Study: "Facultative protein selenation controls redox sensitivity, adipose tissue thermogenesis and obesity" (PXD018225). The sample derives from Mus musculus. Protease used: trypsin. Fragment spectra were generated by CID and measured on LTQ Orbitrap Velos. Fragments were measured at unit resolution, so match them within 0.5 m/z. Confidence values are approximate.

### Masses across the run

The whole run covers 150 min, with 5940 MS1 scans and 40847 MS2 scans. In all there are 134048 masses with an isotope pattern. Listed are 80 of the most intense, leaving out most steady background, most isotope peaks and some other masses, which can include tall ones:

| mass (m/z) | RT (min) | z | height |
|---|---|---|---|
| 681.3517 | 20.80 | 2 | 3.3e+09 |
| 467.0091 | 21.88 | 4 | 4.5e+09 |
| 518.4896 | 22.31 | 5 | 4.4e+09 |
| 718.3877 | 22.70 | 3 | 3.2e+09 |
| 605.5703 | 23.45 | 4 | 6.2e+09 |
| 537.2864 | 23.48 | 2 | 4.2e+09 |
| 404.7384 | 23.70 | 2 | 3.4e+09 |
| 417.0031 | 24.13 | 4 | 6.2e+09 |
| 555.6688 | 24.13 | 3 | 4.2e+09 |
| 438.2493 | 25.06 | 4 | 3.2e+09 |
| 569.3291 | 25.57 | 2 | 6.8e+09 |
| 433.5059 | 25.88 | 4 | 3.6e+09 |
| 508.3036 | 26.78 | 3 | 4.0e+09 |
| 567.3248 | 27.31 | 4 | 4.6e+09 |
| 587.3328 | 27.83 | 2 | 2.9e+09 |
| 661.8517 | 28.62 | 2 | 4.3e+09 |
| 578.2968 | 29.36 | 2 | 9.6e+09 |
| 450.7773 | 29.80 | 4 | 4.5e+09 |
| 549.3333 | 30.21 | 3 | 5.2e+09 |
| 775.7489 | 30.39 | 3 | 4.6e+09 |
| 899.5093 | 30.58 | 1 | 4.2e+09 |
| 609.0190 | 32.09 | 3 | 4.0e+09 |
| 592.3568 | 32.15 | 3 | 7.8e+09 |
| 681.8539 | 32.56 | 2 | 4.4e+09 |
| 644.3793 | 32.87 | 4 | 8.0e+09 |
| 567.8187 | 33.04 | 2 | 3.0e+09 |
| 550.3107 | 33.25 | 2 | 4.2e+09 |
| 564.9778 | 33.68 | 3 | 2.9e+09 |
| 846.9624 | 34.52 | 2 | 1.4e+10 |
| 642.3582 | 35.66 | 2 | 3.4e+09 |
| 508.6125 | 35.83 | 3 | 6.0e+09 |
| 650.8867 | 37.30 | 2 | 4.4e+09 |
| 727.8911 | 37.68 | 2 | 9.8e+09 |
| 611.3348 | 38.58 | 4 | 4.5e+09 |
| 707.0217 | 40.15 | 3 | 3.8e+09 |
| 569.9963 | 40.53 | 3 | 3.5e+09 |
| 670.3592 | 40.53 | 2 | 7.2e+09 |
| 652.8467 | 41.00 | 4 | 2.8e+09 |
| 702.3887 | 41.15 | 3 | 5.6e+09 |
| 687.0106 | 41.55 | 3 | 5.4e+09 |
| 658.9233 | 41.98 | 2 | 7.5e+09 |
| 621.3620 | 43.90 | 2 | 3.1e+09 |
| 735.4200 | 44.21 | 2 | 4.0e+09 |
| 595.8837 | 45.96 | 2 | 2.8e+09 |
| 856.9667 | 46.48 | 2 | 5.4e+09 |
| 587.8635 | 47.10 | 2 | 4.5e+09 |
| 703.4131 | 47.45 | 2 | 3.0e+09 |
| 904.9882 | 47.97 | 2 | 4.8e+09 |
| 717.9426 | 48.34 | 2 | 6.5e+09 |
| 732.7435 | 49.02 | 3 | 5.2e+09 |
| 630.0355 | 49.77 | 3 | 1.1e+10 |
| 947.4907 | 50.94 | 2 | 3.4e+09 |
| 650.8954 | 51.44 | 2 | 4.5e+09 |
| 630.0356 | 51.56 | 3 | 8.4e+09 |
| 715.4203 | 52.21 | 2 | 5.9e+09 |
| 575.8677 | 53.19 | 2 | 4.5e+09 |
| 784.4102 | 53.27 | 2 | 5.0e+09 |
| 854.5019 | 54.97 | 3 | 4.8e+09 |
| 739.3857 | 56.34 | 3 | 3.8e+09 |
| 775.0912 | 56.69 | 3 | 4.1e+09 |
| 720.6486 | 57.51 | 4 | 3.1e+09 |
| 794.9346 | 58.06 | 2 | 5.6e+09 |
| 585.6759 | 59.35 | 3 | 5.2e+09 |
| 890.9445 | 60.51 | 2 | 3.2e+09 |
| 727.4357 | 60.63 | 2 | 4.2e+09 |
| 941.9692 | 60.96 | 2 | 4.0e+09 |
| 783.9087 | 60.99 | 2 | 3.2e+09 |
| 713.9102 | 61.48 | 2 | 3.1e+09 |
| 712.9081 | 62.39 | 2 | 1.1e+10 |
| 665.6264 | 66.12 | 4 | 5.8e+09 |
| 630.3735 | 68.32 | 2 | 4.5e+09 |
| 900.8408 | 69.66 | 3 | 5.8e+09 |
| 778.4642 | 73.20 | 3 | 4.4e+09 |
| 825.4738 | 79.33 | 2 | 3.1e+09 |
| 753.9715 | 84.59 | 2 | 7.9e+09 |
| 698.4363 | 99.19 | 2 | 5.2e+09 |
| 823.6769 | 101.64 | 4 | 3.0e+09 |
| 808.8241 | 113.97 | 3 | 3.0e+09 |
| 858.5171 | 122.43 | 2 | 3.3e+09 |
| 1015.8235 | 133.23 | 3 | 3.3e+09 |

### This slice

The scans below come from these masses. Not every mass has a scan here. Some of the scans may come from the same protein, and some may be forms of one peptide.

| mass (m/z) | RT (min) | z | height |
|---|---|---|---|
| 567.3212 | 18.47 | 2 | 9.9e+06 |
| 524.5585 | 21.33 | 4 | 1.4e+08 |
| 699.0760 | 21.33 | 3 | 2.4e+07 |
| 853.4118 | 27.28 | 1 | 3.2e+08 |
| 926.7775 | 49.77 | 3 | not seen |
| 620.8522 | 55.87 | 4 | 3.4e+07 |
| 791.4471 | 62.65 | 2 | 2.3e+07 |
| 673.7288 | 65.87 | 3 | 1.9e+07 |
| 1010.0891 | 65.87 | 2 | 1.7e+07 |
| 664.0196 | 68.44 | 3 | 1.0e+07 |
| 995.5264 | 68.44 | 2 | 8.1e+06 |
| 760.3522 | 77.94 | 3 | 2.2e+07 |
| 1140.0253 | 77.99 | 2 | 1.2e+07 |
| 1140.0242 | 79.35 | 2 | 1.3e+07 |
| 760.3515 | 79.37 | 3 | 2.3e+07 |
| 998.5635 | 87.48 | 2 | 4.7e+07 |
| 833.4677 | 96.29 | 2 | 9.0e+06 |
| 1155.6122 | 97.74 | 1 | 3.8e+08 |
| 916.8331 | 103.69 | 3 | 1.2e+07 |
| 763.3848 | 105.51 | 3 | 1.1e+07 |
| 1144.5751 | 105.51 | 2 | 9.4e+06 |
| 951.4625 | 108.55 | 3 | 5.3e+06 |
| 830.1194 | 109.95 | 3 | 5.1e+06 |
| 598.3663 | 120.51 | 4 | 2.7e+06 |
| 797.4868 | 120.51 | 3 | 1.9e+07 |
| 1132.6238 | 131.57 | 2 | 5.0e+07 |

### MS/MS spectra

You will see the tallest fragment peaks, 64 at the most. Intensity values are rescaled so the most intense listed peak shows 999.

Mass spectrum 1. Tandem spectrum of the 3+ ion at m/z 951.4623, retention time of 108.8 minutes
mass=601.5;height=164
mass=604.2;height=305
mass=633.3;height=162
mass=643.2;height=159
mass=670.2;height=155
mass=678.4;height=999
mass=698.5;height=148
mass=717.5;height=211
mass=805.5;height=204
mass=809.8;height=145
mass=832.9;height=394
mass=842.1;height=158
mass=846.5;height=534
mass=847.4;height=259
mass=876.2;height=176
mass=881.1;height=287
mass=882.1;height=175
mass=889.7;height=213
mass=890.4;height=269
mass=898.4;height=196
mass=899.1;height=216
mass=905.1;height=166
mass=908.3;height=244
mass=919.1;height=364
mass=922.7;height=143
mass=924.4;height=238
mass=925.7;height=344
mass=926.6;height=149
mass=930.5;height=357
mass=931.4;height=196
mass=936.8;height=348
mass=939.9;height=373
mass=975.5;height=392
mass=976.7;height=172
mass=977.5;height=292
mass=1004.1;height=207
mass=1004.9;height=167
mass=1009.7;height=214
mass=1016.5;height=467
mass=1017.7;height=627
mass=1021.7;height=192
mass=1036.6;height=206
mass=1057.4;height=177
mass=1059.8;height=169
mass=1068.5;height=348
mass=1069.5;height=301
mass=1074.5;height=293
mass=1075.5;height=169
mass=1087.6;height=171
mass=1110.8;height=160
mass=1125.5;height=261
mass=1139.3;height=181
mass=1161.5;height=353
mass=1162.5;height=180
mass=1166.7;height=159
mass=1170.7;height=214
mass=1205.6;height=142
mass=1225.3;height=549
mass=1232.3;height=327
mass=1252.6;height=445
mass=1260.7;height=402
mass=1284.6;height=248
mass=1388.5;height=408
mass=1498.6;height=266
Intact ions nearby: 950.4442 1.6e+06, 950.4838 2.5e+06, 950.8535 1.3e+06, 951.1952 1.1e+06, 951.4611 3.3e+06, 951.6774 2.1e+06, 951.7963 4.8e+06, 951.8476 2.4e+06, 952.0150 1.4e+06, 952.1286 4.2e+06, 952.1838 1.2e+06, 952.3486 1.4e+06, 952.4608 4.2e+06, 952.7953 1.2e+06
Ranking:
- C[+125.0477]EAFGWHTIIVDGHSVEELC[+125.0477]K[+229.1629] (prob. 0.99)
Assigned peaks: y9^2 678.4, y15^2 1017.7, y4 or b14^2 846.5, y5 975.5, b16^2 939.9, b16-H2O^2 930.5, y7 1161.5, b18^2 1068.5, y2 604.2, y6 1074.5, b19^2 1125.5, b9 1170.7, y13-H2O^2 or b15^2 889.7, y3 717.5, b17^2 1004.1, y13^2 898.4, y17^2 1139.3, y7 isotope 1162.5, b8 1057.4, y5 isotope 976.7, y6 isotope 1075.5, y16^2 1110.8, y12^2 842.1

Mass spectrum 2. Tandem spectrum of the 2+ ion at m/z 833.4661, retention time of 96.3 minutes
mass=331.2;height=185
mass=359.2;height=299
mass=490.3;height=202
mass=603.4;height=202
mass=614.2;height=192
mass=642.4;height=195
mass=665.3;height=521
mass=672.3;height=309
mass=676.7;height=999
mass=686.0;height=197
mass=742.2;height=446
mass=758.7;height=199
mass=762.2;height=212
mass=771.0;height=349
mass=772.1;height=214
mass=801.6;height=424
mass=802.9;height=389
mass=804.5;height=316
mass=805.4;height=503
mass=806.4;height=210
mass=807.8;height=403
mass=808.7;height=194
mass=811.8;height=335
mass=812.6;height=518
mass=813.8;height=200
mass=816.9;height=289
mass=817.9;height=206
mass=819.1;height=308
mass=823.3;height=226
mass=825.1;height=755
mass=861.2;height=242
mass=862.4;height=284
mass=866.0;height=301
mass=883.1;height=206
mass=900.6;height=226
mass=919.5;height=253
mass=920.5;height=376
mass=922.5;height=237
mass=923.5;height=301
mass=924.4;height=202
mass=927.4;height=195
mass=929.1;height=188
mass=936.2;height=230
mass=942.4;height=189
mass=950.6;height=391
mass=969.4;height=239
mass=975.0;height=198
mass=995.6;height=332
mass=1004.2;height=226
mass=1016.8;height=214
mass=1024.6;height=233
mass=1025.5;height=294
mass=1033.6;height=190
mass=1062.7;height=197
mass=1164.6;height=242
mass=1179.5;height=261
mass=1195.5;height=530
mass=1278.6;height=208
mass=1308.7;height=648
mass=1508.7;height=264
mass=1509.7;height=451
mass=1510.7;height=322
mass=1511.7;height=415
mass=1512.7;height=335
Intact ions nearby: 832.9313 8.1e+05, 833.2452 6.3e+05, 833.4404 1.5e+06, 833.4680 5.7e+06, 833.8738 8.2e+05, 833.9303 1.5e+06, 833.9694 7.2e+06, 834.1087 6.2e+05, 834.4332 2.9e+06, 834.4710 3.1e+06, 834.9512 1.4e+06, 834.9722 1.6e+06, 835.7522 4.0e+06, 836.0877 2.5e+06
Ranking:
- [+229.1629]-ELGLYNLMNITR (prob. 0.90)
Assigned peaks: b5 805.4, b1 359.2, b6 919.5, y7 861.2, y8 1024.6, b5 isotope 806.4, b4 642.4, a1 331.2

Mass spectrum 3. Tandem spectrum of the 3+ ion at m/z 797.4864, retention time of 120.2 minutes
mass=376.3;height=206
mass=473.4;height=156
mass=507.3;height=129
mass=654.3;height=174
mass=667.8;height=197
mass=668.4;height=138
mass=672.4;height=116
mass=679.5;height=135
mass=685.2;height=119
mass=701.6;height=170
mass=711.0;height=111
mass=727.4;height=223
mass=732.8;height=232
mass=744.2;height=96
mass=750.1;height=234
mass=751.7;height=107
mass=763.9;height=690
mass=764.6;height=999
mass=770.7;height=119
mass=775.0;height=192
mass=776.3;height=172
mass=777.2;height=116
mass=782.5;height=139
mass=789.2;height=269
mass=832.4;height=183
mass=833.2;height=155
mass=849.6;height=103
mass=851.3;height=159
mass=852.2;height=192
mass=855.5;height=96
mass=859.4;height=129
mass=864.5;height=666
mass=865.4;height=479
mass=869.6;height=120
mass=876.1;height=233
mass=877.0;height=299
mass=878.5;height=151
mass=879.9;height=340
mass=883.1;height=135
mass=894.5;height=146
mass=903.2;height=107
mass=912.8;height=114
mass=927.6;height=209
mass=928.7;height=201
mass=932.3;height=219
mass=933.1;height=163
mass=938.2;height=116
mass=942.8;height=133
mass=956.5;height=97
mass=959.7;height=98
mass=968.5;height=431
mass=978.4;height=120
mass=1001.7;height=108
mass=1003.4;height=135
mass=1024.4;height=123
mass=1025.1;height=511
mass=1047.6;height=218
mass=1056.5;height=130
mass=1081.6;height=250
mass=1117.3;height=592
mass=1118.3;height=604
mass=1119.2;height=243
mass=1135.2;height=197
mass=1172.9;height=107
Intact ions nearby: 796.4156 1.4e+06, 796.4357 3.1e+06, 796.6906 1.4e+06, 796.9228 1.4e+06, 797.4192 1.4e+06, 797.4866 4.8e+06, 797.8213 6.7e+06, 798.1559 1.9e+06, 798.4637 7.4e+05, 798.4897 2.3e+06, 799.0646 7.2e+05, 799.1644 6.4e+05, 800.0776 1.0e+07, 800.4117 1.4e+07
Ranking:
- [+229.1629]-LLAAEAEELK[+229.1629]PLFMK[+229.1629] (prob. 0.99)
Assigned peaks: b10^2 763.9, y5 864.5, y13^2 968.5, y8^2 732.8, b5 727.4, b7 927.6, y1 376.3, y10^2 832.4, y3 654.3, b13^2 942.8, b8 1056.5, y2 507.3

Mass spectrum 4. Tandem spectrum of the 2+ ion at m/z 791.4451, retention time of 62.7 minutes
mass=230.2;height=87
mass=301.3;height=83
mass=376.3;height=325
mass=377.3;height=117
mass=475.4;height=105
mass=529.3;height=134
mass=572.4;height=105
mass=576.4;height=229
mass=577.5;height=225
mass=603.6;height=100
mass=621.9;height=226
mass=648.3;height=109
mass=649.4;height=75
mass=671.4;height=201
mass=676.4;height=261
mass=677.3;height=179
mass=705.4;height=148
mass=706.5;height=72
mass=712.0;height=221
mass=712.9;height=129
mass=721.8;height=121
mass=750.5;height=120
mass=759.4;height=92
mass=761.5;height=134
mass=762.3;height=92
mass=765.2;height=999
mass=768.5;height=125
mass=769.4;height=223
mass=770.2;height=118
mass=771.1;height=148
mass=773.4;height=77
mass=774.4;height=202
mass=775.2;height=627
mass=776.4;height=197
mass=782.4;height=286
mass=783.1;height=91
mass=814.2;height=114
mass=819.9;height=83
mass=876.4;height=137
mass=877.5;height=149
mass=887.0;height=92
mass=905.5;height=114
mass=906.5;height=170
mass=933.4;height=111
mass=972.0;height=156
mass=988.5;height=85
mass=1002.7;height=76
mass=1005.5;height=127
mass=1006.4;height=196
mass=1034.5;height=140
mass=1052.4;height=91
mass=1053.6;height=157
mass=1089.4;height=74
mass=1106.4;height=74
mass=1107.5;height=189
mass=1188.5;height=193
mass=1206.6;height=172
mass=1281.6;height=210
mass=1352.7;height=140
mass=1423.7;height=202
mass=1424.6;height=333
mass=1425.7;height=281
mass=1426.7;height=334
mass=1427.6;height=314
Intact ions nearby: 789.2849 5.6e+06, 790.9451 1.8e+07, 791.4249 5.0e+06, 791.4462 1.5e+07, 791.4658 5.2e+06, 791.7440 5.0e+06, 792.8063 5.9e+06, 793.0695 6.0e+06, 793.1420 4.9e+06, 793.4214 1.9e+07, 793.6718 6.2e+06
Ranking: unknown

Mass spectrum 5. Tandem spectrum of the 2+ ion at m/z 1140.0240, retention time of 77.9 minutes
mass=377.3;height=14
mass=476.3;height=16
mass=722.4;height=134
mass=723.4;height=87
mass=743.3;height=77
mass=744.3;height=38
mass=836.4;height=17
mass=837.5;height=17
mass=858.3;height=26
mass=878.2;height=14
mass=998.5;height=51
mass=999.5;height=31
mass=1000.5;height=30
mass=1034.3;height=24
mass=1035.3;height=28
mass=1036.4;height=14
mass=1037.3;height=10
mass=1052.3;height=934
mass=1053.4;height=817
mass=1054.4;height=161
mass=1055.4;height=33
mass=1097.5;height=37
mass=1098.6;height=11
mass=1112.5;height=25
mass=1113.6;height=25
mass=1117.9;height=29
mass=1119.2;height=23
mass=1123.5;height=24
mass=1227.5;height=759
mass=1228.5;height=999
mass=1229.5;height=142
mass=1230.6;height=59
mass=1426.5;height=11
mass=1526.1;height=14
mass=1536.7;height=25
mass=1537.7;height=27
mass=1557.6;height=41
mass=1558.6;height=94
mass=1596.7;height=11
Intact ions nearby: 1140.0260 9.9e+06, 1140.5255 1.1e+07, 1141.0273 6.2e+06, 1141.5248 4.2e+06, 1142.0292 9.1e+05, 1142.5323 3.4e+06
Ranking:
- [+229.1629]-FVMDGGYLDPPDNC[+125.0477]PER (prob. 0.99)
Assigned peaks: y8 1052.3, b9 1227.5, b4 722.4, y5 743.3, y13 1557.6, y5 isotope 744.3, y8-NH3 1035.3, b12 isotope 1537.7, y6 858.3, b12 1536.7, b8 1112.5, y8-H2O 1034.3, b6 836.4, b2 476.3, b1 377.3, y8-NH3 isotope 1036.4

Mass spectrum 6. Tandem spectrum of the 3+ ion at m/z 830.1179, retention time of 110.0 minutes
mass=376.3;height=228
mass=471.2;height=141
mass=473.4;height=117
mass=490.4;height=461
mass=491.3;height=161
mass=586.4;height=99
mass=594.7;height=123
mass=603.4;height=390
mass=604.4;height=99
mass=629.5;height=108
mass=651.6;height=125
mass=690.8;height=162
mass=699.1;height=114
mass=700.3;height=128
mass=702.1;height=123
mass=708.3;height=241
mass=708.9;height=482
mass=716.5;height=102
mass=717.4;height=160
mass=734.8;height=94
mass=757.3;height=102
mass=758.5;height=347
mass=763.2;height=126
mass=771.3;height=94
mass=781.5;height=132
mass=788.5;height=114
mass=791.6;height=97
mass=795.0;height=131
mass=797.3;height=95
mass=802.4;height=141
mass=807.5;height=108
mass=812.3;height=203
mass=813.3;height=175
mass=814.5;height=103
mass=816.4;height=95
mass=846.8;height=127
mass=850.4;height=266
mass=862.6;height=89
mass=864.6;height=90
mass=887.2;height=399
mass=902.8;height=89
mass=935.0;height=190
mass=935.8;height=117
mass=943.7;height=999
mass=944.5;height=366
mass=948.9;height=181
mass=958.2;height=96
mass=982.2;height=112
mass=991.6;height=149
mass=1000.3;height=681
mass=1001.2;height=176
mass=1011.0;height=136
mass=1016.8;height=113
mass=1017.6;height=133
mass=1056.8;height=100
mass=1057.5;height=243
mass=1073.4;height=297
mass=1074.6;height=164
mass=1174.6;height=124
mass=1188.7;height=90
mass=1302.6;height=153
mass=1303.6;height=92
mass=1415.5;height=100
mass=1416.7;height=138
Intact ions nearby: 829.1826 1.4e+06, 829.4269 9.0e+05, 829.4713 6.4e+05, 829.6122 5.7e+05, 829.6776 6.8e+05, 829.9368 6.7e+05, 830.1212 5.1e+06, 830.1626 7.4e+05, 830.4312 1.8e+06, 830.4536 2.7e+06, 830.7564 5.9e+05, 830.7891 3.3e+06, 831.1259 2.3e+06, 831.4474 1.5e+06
Ranking:
- [+229.1629]-QLSAQGQMTQLC[+125.0477]ELINK[+229.1629] (prob. 0.99)
Assigned peaks: b14^2 943.7, b15^2 1000.3, y2 490.4, b13^2 887.2, y3 603.4, y6 or b8 1073.4, y9^2 or b11^2 708.3, y1 376.3, y2 isotope 491.3, b10 1302.6, b2 471.2, b9 1174.6, b4 629.5, b5 757.3, y4 716.5, b11 or y9 1415.5, y3 isotope 604.4, b6-NH3 797.3, b10 isotope 1303.6

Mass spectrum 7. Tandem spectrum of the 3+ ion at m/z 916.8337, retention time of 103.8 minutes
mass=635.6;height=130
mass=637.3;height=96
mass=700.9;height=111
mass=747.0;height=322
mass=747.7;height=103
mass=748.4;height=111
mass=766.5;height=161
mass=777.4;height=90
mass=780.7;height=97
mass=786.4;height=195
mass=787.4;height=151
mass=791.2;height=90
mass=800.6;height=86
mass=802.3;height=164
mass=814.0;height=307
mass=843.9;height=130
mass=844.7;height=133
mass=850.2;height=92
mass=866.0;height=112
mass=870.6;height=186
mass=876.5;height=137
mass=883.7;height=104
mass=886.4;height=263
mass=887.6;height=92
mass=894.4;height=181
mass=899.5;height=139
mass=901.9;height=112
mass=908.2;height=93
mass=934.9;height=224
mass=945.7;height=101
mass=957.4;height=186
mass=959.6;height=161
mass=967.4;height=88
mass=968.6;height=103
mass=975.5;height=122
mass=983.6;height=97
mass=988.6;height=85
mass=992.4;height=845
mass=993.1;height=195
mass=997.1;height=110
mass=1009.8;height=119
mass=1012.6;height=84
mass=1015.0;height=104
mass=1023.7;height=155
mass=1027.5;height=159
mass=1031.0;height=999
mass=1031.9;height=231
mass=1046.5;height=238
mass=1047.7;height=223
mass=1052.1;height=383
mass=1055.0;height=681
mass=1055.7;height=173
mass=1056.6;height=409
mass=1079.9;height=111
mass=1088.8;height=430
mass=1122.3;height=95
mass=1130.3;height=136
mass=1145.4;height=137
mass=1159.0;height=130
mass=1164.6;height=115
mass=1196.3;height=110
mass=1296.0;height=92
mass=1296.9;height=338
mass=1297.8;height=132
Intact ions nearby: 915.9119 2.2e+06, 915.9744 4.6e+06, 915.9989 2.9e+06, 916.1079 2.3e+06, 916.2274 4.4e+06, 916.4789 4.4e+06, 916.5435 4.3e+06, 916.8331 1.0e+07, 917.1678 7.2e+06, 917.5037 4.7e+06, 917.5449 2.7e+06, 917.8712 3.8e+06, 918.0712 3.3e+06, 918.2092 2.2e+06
Ranking:
- [+229.1629]-ETIPK[+229.1629]LEEC[+125.0477]IQDEFGGK[+229.1629] (prob. 0.99)
Assigned peaks: b12^2 992.4, y14^2 1088.8, b13^2 1056.6, b9^2 814.0, b11^2 934.9, b10^2 870.6, y5 766.5, y15^2 1145.4, b14^2 1130.3, b7^2 635.6, y4 637.3

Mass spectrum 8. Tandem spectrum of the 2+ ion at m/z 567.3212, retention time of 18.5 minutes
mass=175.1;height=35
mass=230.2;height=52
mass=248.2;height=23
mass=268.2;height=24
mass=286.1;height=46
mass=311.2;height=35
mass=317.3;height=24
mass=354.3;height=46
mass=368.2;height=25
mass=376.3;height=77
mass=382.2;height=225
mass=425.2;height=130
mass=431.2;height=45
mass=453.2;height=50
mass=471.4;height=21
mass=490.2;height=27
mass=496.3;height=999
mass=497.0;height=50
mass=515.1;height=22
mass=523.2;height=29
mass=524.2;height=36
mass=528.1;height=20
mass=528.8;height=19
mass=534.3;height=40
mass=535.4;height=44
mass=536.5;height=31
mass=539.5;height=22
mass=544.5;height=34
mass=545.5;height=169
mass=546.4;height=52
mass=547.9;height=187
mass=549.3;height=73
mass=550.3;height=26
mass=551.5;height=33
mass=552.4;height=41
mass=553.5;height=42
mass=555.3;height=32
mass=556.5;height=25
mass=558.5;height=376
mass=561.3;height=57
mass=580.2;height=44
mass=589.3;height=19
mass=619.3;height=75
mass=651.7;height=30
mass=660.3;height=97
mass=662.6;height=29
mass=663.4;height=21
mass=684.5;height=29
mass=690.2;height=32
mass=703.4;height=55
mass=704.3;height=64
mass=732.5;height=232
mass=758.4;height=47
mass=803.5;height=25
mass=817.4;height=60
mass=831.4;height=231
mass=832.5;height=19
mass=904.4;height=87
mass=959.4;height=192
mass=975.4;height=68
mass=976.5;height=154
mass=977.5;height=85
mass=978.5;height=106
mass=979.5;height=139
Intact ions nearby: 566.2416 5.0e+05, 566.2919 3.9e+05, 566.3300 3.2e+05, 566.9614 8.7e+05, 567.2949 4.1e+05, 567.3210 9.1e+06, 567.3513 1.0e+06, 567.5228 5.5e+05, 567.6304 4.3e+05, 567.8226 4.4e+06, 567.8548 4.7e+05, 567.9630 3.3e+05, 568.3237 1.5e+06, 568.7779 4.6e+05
Ranking:
- [+229.1629]-SNMGLVQR (prob. 0.98)
Assigned peaks: precursor-H2O^2 558.5, b5 732.5, b6 831.4, b7 959.4, b4 619.3, a5 704.3, y7 817.4, y6 703.4, y2-NH3 286.1, b2 431.2, a3 534.3, y1 175.1, y5-NH3 555.3, a6 803.5, b1 317.3, b6 isotope 832.5

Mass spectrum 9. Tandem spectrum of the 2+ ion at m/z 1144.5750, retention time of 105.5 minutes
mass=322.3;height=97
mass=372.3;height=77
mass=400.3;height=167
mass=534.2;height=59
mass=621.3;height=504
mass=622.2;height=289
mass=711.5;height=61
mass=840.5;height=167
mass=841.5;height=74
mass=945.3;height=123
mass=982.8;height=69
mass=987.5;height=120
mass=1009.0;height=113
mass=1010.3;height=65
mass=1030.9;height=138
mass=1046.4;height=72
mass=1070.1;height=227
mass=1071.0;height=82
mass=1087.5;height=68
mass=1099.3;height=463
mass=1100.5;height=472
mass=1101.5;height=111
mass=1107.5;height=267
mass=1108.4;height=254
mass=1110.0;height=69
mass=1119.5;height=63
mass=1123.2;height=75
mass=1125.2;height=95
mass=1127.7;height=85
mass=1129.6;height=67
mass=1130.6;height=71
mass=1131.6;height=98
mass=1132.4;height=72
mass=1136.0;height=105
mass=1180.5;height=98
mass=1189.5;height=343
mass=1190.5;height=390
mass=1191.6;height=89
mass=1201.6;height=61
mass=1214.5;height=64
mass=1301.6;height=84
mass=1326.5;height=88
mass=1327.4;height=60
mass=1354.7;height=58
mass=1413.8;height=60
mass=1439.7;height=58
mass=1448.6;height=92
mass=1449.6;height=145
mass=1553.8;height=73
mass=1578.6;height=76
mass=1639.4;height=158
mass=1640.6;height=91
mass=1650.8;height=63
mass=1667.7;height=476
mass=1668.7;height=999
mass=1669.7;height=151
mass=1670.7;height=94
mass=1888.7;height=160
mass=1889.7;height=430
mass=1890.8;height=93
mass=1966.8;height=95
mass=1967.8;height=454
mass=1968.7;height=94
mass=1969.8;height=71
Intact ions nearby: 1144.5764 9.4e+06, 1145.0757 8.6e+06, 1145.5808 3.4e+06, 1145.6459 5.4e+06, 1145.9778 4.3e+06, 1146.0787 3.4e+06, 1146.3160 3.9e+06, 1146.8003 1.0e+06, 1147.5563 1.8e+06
Ranking:
- [+229.1629]-GLPTLEFSDSYLDSPDFR (prob. 0.99)
Assigned peaks: y5 621.3, b13 1667.7, y9 1099.3, b9 1189.5, b2 400.3, b6 840.5, y16 1888.7, y16^2 945.3, b7 987.5, y2 322.3, b16 1966.8, y12 1448.6, y11 1301.6, a2 372.3, b6 isotope 841.5, a8 1046.4, y10 1214.5, b13-NH3 1650.8, b5 711.5, y4 534.2, b11 1439.7

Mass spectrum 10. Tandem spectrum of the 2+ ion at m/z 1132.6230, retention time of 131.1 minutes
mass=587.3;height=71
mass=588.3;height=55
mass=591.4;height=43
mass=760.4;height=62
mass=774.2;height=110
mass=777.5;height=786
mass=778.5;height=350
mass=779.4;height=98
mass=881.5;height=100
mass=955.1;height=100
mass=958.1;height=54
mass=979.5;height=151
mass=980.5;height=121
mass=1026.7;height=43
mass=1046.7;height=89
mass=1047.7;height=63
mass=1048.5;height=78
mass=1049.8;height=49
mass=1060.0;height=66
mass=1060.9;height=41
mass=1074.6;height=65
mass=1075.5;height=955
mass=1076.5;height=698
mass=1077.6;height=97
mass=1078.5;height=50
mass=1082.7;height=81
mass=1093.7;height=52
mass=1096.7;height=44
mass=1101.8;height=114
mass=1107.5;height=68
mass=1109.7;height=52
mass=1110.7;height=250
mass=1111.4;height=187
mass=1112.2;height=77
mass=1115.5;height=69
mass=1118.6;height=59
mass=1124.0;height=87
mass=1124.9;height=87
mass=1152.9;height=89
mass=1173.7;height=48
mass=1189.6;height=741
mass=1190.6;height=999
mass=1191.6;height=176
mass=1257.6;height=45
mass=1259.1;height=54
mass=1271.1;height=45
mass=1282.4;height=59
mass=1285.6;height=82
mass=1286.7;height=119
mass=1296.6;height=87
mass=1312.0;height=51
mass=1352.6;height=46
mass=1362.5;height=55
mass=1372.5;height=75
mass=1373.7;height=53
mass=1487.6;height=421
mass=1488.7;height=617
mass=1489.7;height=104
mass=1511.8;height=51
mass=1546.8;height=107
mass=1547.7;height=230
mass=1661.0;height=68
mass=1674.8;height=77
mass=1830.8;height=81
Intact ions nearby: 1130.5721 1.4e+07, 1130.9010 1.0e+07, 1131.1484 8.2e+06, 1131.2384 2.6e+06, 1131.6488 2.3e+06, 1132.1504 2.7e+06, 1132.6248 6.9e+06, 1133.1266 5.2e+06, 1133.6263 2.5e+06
Ranking:
- C[+125.0477]QFTLK[+229.1629]PISDSVGVFLR (prob. 0.80)
Assigned peaks: b6 1075.5, y7 777.5, y11 1189.6, b6 isotope 1076.5, b10 1487.6, y7 isotope 778.5, y9 979.5, y9 isotope 980.5, y12^2 774.2, y12 1546.8, y14^2 881.5, b8 1285.6, b4-H2O 587.3, y10-H2O 1074.6, y7-NH3 760.4, a8 1257.6, y5 591.4

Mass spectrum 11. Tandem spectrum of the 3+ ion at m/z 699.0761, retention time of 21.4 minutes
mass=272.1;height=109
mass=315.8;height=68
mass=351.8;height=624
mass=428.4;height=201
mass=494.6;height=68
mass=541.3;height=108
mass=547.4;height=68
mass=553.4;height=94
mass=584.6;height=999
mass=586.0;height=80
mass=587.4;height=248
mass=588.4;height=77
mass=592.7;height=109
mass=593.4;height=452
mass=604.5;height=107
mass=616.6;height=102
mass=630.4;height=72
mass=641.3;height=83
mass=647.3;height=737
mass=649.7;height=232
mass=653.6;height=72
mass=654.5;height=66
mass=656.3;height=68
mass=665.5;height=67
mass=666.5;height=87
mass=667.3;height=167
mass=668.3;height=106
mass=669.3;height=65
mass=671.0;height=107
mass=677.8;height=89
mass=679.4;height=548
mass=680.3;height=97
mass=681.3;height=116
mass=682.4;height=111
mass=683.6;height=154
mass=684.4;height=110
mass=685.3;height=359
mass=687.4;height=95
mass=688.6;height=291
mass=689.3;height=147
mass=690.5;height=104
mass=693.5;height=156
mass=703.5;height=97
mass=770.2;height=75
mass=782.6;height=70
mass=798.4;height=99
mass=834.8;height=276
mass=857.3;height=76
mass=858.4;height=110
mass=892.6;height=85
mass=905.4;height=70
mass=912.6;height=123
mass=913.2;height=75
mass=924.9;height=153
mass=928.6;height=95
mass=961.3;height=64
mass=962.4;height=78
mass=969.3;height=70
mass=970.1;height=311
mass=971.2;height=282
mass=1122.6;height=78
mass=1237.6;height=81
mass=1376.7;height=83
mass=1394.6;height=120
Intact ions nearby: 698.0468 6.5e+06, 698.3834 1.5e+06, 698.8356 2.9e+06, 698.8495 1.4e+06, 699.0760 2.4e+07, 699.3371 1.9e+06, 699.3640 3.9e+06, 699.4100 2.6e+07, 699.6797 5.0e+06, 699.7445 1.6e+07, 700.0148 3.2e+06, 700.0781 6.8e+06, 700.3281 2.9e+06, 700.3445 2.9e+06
Ranking:
- [+229.1629]-K[+229.1629]DPEGAQILQERPR (prob. 0.99)
Assigned peaks: y10^2 584.6, b2^2 351.8, y5 685.3, b11^2 834.8, b1 587.4, b8^2 649.7, y3 428.4, y5-H2O 667.3, b12^2 912.6, y2 272.1, b7^2 592.7, y6 798.4, b4 928.6, y12-NH3 1376.7, b1 isotope 588.4, b10^2 770.2, b3-NH3 782.6, b13^2 961.3

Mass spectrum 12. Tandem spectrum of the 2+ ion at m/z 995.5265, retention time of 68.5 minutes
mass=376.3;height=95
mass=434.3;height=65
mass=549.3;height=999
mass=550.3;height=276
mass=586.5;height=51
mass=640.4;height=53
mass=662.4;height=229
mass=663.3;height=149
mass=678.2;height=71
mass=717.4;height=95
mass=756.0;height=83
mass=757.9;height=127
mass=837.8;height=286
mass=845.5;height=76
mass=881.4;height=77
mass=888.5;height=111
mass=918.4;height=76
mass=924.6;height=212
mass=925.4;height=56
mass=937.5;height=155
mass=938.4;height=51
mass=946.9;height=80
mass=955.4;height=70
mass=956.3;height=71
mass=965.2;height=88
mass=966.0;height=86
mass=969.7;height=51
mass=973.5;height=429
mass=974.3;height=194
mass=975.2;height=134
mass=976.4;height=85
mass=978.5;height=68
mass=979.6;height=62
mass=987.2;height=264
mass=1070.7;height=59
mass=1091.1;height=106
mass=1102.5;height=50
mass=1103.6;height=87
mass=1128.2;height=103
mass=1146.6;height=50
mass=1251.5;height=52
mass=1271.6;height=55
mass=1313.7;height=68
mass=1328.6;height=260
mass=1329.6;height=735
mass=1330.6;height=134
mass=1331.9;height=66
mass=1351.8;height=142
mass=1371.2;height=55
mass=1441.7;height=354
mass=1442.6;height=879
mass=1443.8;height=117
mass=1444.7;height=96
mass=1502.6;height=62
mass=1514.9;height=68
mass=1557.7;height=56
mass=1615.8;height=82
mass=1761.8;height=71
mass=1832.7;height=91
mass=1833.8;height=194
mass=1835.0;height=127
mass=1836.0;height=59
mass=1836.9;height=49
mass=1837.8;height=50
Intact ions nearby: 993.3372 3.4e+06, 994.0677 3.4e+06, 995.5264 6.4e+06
Ranking:
- [+229.1629]-GFDLPEQEQC[+125.0477]LK[+229.1629] (prob. 0.99)
Assigned peaks: b3 549.3, y9 1441.7, b3 isotope 550.3, y8 1328.6, b4 662.4, b6 888.5, y3 717.4, y1 376.3, y4 845.5, b2 434.3, y6 1102.5

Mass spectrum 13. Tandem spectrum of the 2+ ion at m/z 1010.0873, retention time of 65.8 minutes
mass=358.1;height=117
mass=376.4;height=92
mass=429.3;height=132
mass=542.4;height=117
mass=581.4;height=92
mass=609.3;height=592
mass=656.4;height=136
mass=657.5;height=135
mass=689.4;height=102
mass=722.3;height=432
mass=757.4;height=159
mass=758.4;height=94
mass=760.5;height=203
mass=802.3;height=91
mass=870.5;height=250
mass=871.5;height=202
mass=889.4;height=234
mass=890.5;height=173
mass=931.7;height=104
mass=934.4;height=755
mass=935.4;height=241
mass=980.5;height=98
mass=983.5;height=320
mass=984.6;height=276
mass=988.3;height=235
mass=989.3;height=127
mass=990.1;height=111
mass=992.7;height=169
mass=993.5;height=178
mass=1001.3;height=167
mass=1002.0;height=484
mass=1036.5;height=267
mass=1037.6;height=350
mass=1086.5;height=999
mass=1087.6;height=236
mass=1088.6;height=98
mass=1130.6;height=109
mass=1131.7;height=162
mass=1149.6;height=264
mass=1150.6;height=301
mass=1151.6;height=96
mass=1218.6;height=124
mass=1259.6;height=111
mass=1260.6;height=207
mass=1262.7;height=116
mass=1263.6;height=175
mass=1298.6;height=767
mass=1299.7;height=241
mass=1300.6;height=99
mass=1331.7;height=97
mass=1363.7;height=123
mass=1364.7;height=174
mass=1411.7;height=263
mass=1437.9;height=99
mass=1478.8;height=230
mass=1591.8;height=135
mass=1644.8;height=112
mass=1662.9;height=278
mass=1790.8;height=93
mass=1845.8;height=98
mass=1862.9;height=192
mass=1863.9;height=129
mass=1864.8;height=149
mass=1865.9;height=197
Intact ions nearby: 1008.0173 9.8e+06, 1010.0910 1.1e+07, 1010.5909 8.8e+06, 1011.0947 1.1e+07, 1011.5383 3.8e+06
Ranking:
- [+229.1629]-QALNTLLFEQQQK[+229.1629] (prob. 0.99)
Assigned peaks: precursor-NH3^2 1002.0, b7 983.5, y6 1036.5, y7 1149.6, b6 870.5, y5 889.4, y4 760.5, precursor-H2O^2 1001.3, b5 757.4, b4 656.4, b2 429.3, y9 1363.7, b1 358.1, b3 542.4, y8 1262.7, b9 1259.6, b8 1130.6, b5 isotope 758.4, y1 376.4

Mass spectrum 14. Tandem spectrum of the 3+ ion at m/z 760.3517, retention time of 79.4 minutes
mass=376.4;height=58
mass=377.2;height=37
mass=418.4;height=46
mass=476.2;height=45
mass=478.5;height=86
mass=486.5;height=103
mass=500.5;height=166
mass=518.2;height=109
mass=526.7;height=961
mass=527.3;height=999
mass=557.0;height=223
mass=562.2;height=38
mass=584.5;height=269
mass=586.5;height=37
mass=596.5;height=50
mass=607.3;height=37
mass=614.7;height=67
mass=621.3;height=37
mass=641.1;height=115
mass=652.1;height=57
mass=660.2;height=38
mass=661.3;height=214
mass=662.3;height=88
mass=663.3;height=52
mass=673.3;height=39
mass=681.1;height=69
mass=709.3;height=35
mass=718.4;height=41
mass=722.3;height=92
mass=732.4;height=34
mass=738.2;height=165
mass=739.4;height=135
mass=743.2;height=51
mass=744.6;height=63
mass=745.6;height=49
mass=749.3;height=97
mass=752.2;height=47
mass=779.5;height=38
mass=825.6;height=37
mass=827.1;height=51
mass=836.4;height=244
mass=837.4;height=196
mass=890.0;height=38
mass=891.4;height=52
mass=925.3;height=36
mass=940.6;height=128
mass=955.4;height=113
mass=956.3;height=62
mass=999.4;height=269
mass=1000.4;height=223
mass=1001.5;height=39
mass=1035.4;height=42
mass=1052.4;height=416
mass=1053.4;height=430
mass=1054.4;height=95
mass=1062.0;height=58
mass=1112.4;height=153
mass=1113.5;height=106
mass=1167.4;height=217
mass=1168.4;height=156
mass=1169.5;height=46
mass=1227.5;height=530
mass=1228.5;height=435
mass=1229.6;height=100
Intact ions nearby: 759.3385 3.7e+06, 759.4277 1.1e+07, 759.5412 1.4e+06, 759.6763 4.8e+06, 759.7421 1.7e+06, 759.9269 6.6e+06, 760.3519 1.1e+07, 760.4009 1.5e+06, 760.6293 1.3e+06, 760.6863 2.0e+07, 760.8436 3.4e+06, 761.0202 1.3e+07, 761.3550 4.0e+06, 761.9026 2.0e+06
Same neutral mass as scan 5, at another charge, but 2 min later. The peaks in common include that scan's b2, b4, b6, b8, b9, y5 and y8.
Ranking:
- [+229.1629]-FVMDGGYLDPPDNC[+125.0477]PER (prob. 0.99)
Assigned peaks: y8^2 526.7, b9 1227.5, b9 isotope 1228.5, b16^2 1053.4, y8 1052.4, b7 999.4, y9^2 584.5, b6 836.4, b8^2 557.0, y9 1167.4, y9 isotope 1168.4, b8 1112.4, y10^2 641.1, y7 955.4, y8-NH3^2 or y8-H2O^2 518.2, b8 isotope 1113.5, b4 722.3, y7 isotope 956.3, y5 743.2, b2 476.2, y8-NH3 1035.4, b3 607.3

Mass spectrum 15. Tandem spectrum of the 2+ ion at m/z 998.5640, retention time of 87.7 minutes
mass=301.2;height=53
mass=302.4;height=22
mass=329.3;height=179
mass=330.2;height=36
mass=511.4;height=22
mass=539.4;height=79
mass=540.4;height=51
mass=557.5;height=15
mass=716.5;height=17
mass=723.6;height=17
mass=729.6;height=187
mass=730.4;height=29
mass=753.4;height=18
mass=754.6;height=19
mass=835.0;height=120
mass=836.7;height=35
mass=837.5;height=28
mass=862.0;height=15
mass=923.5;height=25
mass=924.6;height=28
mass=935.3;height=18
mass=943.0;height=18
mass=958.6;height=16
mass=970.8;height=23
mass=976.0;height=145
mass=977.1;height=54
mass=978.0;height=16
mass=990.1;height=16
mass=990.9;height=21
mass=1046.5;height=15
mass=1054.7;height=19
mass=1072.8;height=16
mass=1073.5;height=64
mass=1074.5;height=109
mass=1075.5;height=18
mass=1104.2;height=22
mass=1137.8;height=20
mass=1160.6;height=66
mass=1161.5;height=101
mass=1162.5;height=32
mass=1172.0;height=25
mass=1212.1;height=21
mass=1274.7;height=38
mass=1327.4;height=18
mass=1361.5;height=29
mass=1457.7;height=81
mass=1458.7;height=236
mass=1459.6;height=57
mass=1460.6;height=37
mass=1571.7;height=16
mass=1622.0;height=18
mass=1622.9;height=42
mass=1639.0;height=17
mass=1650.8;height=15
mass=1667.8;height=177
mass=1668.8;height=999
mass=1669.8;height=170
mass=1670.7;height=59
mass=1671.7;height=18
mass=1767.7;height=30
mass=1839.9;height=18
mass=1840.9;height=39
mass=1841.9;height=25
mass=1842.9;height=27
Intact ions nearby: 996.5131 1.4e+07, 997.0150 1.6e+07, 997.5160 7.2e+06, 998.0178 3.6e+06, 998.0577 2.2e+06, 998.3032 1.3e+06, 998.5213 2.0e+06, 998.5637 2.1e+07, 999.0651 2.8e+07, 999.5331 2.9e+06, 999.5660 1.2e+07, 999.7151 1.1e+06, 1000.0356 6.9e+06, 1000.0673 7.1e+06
Ranking: no confident match

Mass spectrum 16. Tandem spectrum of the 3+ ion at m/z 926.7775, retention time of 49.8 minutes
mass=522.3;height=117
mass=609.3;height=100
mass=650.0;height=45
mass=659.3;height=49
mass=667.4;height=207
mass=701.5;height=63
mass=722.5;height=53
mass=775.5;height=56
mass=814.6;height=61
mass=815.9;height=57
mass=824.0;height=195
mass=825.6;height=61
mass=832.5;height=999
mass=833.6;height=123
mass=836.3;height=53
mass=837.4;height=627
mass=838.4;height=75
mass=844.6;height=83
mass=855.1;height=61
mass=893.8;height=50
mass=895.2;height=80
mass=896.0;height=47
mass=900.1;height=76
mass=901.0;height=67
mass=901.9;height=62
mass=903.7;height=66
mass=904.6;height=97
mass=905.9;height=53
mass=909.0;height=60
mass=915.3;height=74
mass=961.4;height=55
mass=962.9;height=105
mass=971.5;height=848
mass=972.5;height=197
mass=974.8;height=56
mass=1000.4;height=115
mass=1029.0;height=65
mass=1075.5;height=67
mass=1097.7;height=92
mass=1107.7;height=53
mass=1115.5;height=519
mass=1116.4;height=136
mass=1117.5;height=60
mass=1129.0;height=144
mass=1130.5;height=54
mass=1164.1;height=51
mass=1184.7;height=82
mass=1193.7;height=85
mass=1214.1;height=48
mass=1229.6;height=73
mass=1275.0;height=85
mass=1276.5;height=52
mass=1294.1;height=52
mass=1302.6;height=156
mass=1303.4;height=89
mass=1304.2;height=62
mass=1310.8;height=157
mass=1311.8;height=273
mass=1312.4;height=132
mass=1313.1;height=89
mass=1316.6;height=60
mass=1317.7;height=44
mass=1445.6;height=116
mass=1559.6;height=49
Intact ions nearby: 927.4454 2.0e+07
Ranking:
- [+229.1629]-YESLDYDNSENQLFLEEERR (prob. 0.99)
Assigned peaks: y13^2 832.5, y15^2 971.5, b5 837.4, b7 1115.5, y10^2 667.4, b19^2 1302.6, y18^2 1129.0, b7 isotope 1116.4, b2 522.3, b10 1445.6, b6 1000.4, y15-NH3^2 or y15-H2O^2 962.9, b3 609.3, y19^2 1193.7, b12^2 844.6, y19-H2O^2 1184.7, b5 isotope 838.4, b8 1229.6, y16^2 1029.0, y12^2 775.5, y7-NH3 961.4, b4 722.5, b11 1559.6

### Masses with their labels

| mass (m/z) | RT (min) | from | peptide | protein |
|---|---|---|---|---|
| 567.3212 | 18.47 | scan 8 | [+229.1629]-SNMGLVQR | Clcn7 |
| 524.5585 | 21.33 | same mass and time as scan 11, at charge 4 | [+229.1629]-K[+229.1629]DPEGAQILQERPR | Coq4 |
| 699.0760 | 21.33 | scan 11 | [+229.1629]-K[+229.1629]DPEGAQILQERPR | Coq4 |
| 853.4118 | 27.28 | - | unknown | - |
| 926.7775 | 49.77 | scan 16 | [+229.1629]-YESLDYDNSENQLFLEEERR | Clcn7 |
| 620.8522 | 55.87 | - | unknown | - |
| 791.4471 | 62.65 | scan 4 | unknown | - |
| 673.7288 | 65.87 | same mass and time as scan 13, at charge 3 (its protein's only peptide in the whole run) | [+229.1629]-QALNTLLFEQQQK[+229.1629] | Slc38a10 (rests on one peptide) |
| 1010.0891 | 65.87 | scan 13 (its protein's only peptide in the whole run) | [+229.1629]-QALNTLLFEQQQK[+229.1629] | Slc38a10 (rests on one peptide) |
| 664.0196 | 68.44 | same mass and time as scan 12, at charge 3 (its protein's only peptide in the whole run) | [+229.1629]-GFDLPEQEQC[+125.0477]LK[+229.1629] | Ifi47 (rests on one peptide) |
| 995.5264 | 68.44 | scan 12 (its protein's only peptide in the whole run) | [+229.1629]-GFDLPEQEQC[+125.0477]LK[+229.1629] | Ifi47 (rests on one peptide) |
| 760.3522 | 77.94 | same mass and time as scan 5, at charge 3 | [+229.1629]-FVMDGGYLDPPDNC[+125.0477]PER | Insr |
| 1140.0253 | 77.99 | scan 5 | [+229.1629]-FVMDGGYLDPPDNC[+125.0477]PER | Insr |
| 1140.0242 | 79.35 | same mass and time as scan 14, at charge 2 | [+229.1629]-FVMDGGYLDPPDNC[+125.0477]PER | Insr |
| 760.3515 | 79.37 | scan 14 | [+229.1629]-FVMDGGYLDPPDNC[+125.0477]PER | Insr |
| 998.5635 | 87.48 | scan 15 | unknown | - |
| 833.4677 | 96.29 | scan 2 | [+229.1629]-ELGLYNLMNITR | Insr |
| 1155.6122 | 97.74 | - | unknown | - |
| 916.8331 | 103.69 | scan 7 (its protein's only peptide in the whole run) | [+229.1629]-ETIPK[+229.1629]LEEC[+125.0477]IQDEFGGK[+229.1629] | Rmdn2 (rests on one peptide) |
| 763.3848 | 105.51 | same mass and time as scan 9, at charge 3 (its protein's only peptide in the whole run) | [+229.1629]-GLPTLEFSDSYLDSPDFR | Arhgap42 (rests on one peptide) |
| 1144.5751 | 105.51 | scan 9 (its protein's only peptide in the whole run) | [+229.1629]-GLPTLEFSDSYLDSPDFR | Arhgap42 (rests on one peptide) |
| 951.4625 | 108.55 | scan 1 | C[+125.0477]EAFGWHTIIVDGHSVEELC[+125.0477]K[+229.1629] | Tkt |
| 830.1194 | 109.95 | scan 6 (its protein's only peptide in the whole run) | [+229.1629]-QLSAQGQMTQLC[+125.0477]ELINK[+229.1629] | Cops3 (rests on one peptide) |
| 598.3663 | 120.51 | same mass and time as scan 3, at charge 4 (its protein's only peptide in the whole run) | [+229.1629]-LLAAEAEELK[+229.1629]PLFMK[+229.1629] | Soat1 (rests on one peptide) |
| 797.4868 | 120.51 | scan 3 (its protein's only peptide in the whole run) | [+229.1629]-LLAAEAEELK[+229.1629]PLFMK[+229.1629] | Soat1 (rests on one peptide) |
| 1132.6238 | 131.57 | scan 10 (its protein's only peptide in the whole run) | C[+125.0477]QFTLK[+229.1629]PISDSVGVFLR (uncertain) | Mcu, if the peptide is right (rests on one peptide) |

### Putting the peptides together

- Scans 2, 5 and 14: 2 peptides of Insulin receptor (Insr, P15208). These scans cover residues 130-141 and 1238-1254 of its 1372 residues.
- Scans 8 and 16: 2 peptides of H(+)/Cl(-) exchange transporter 7 (Clcn7, O70496). These scans cover residues 92-111 and 695-702 of its 803 residues.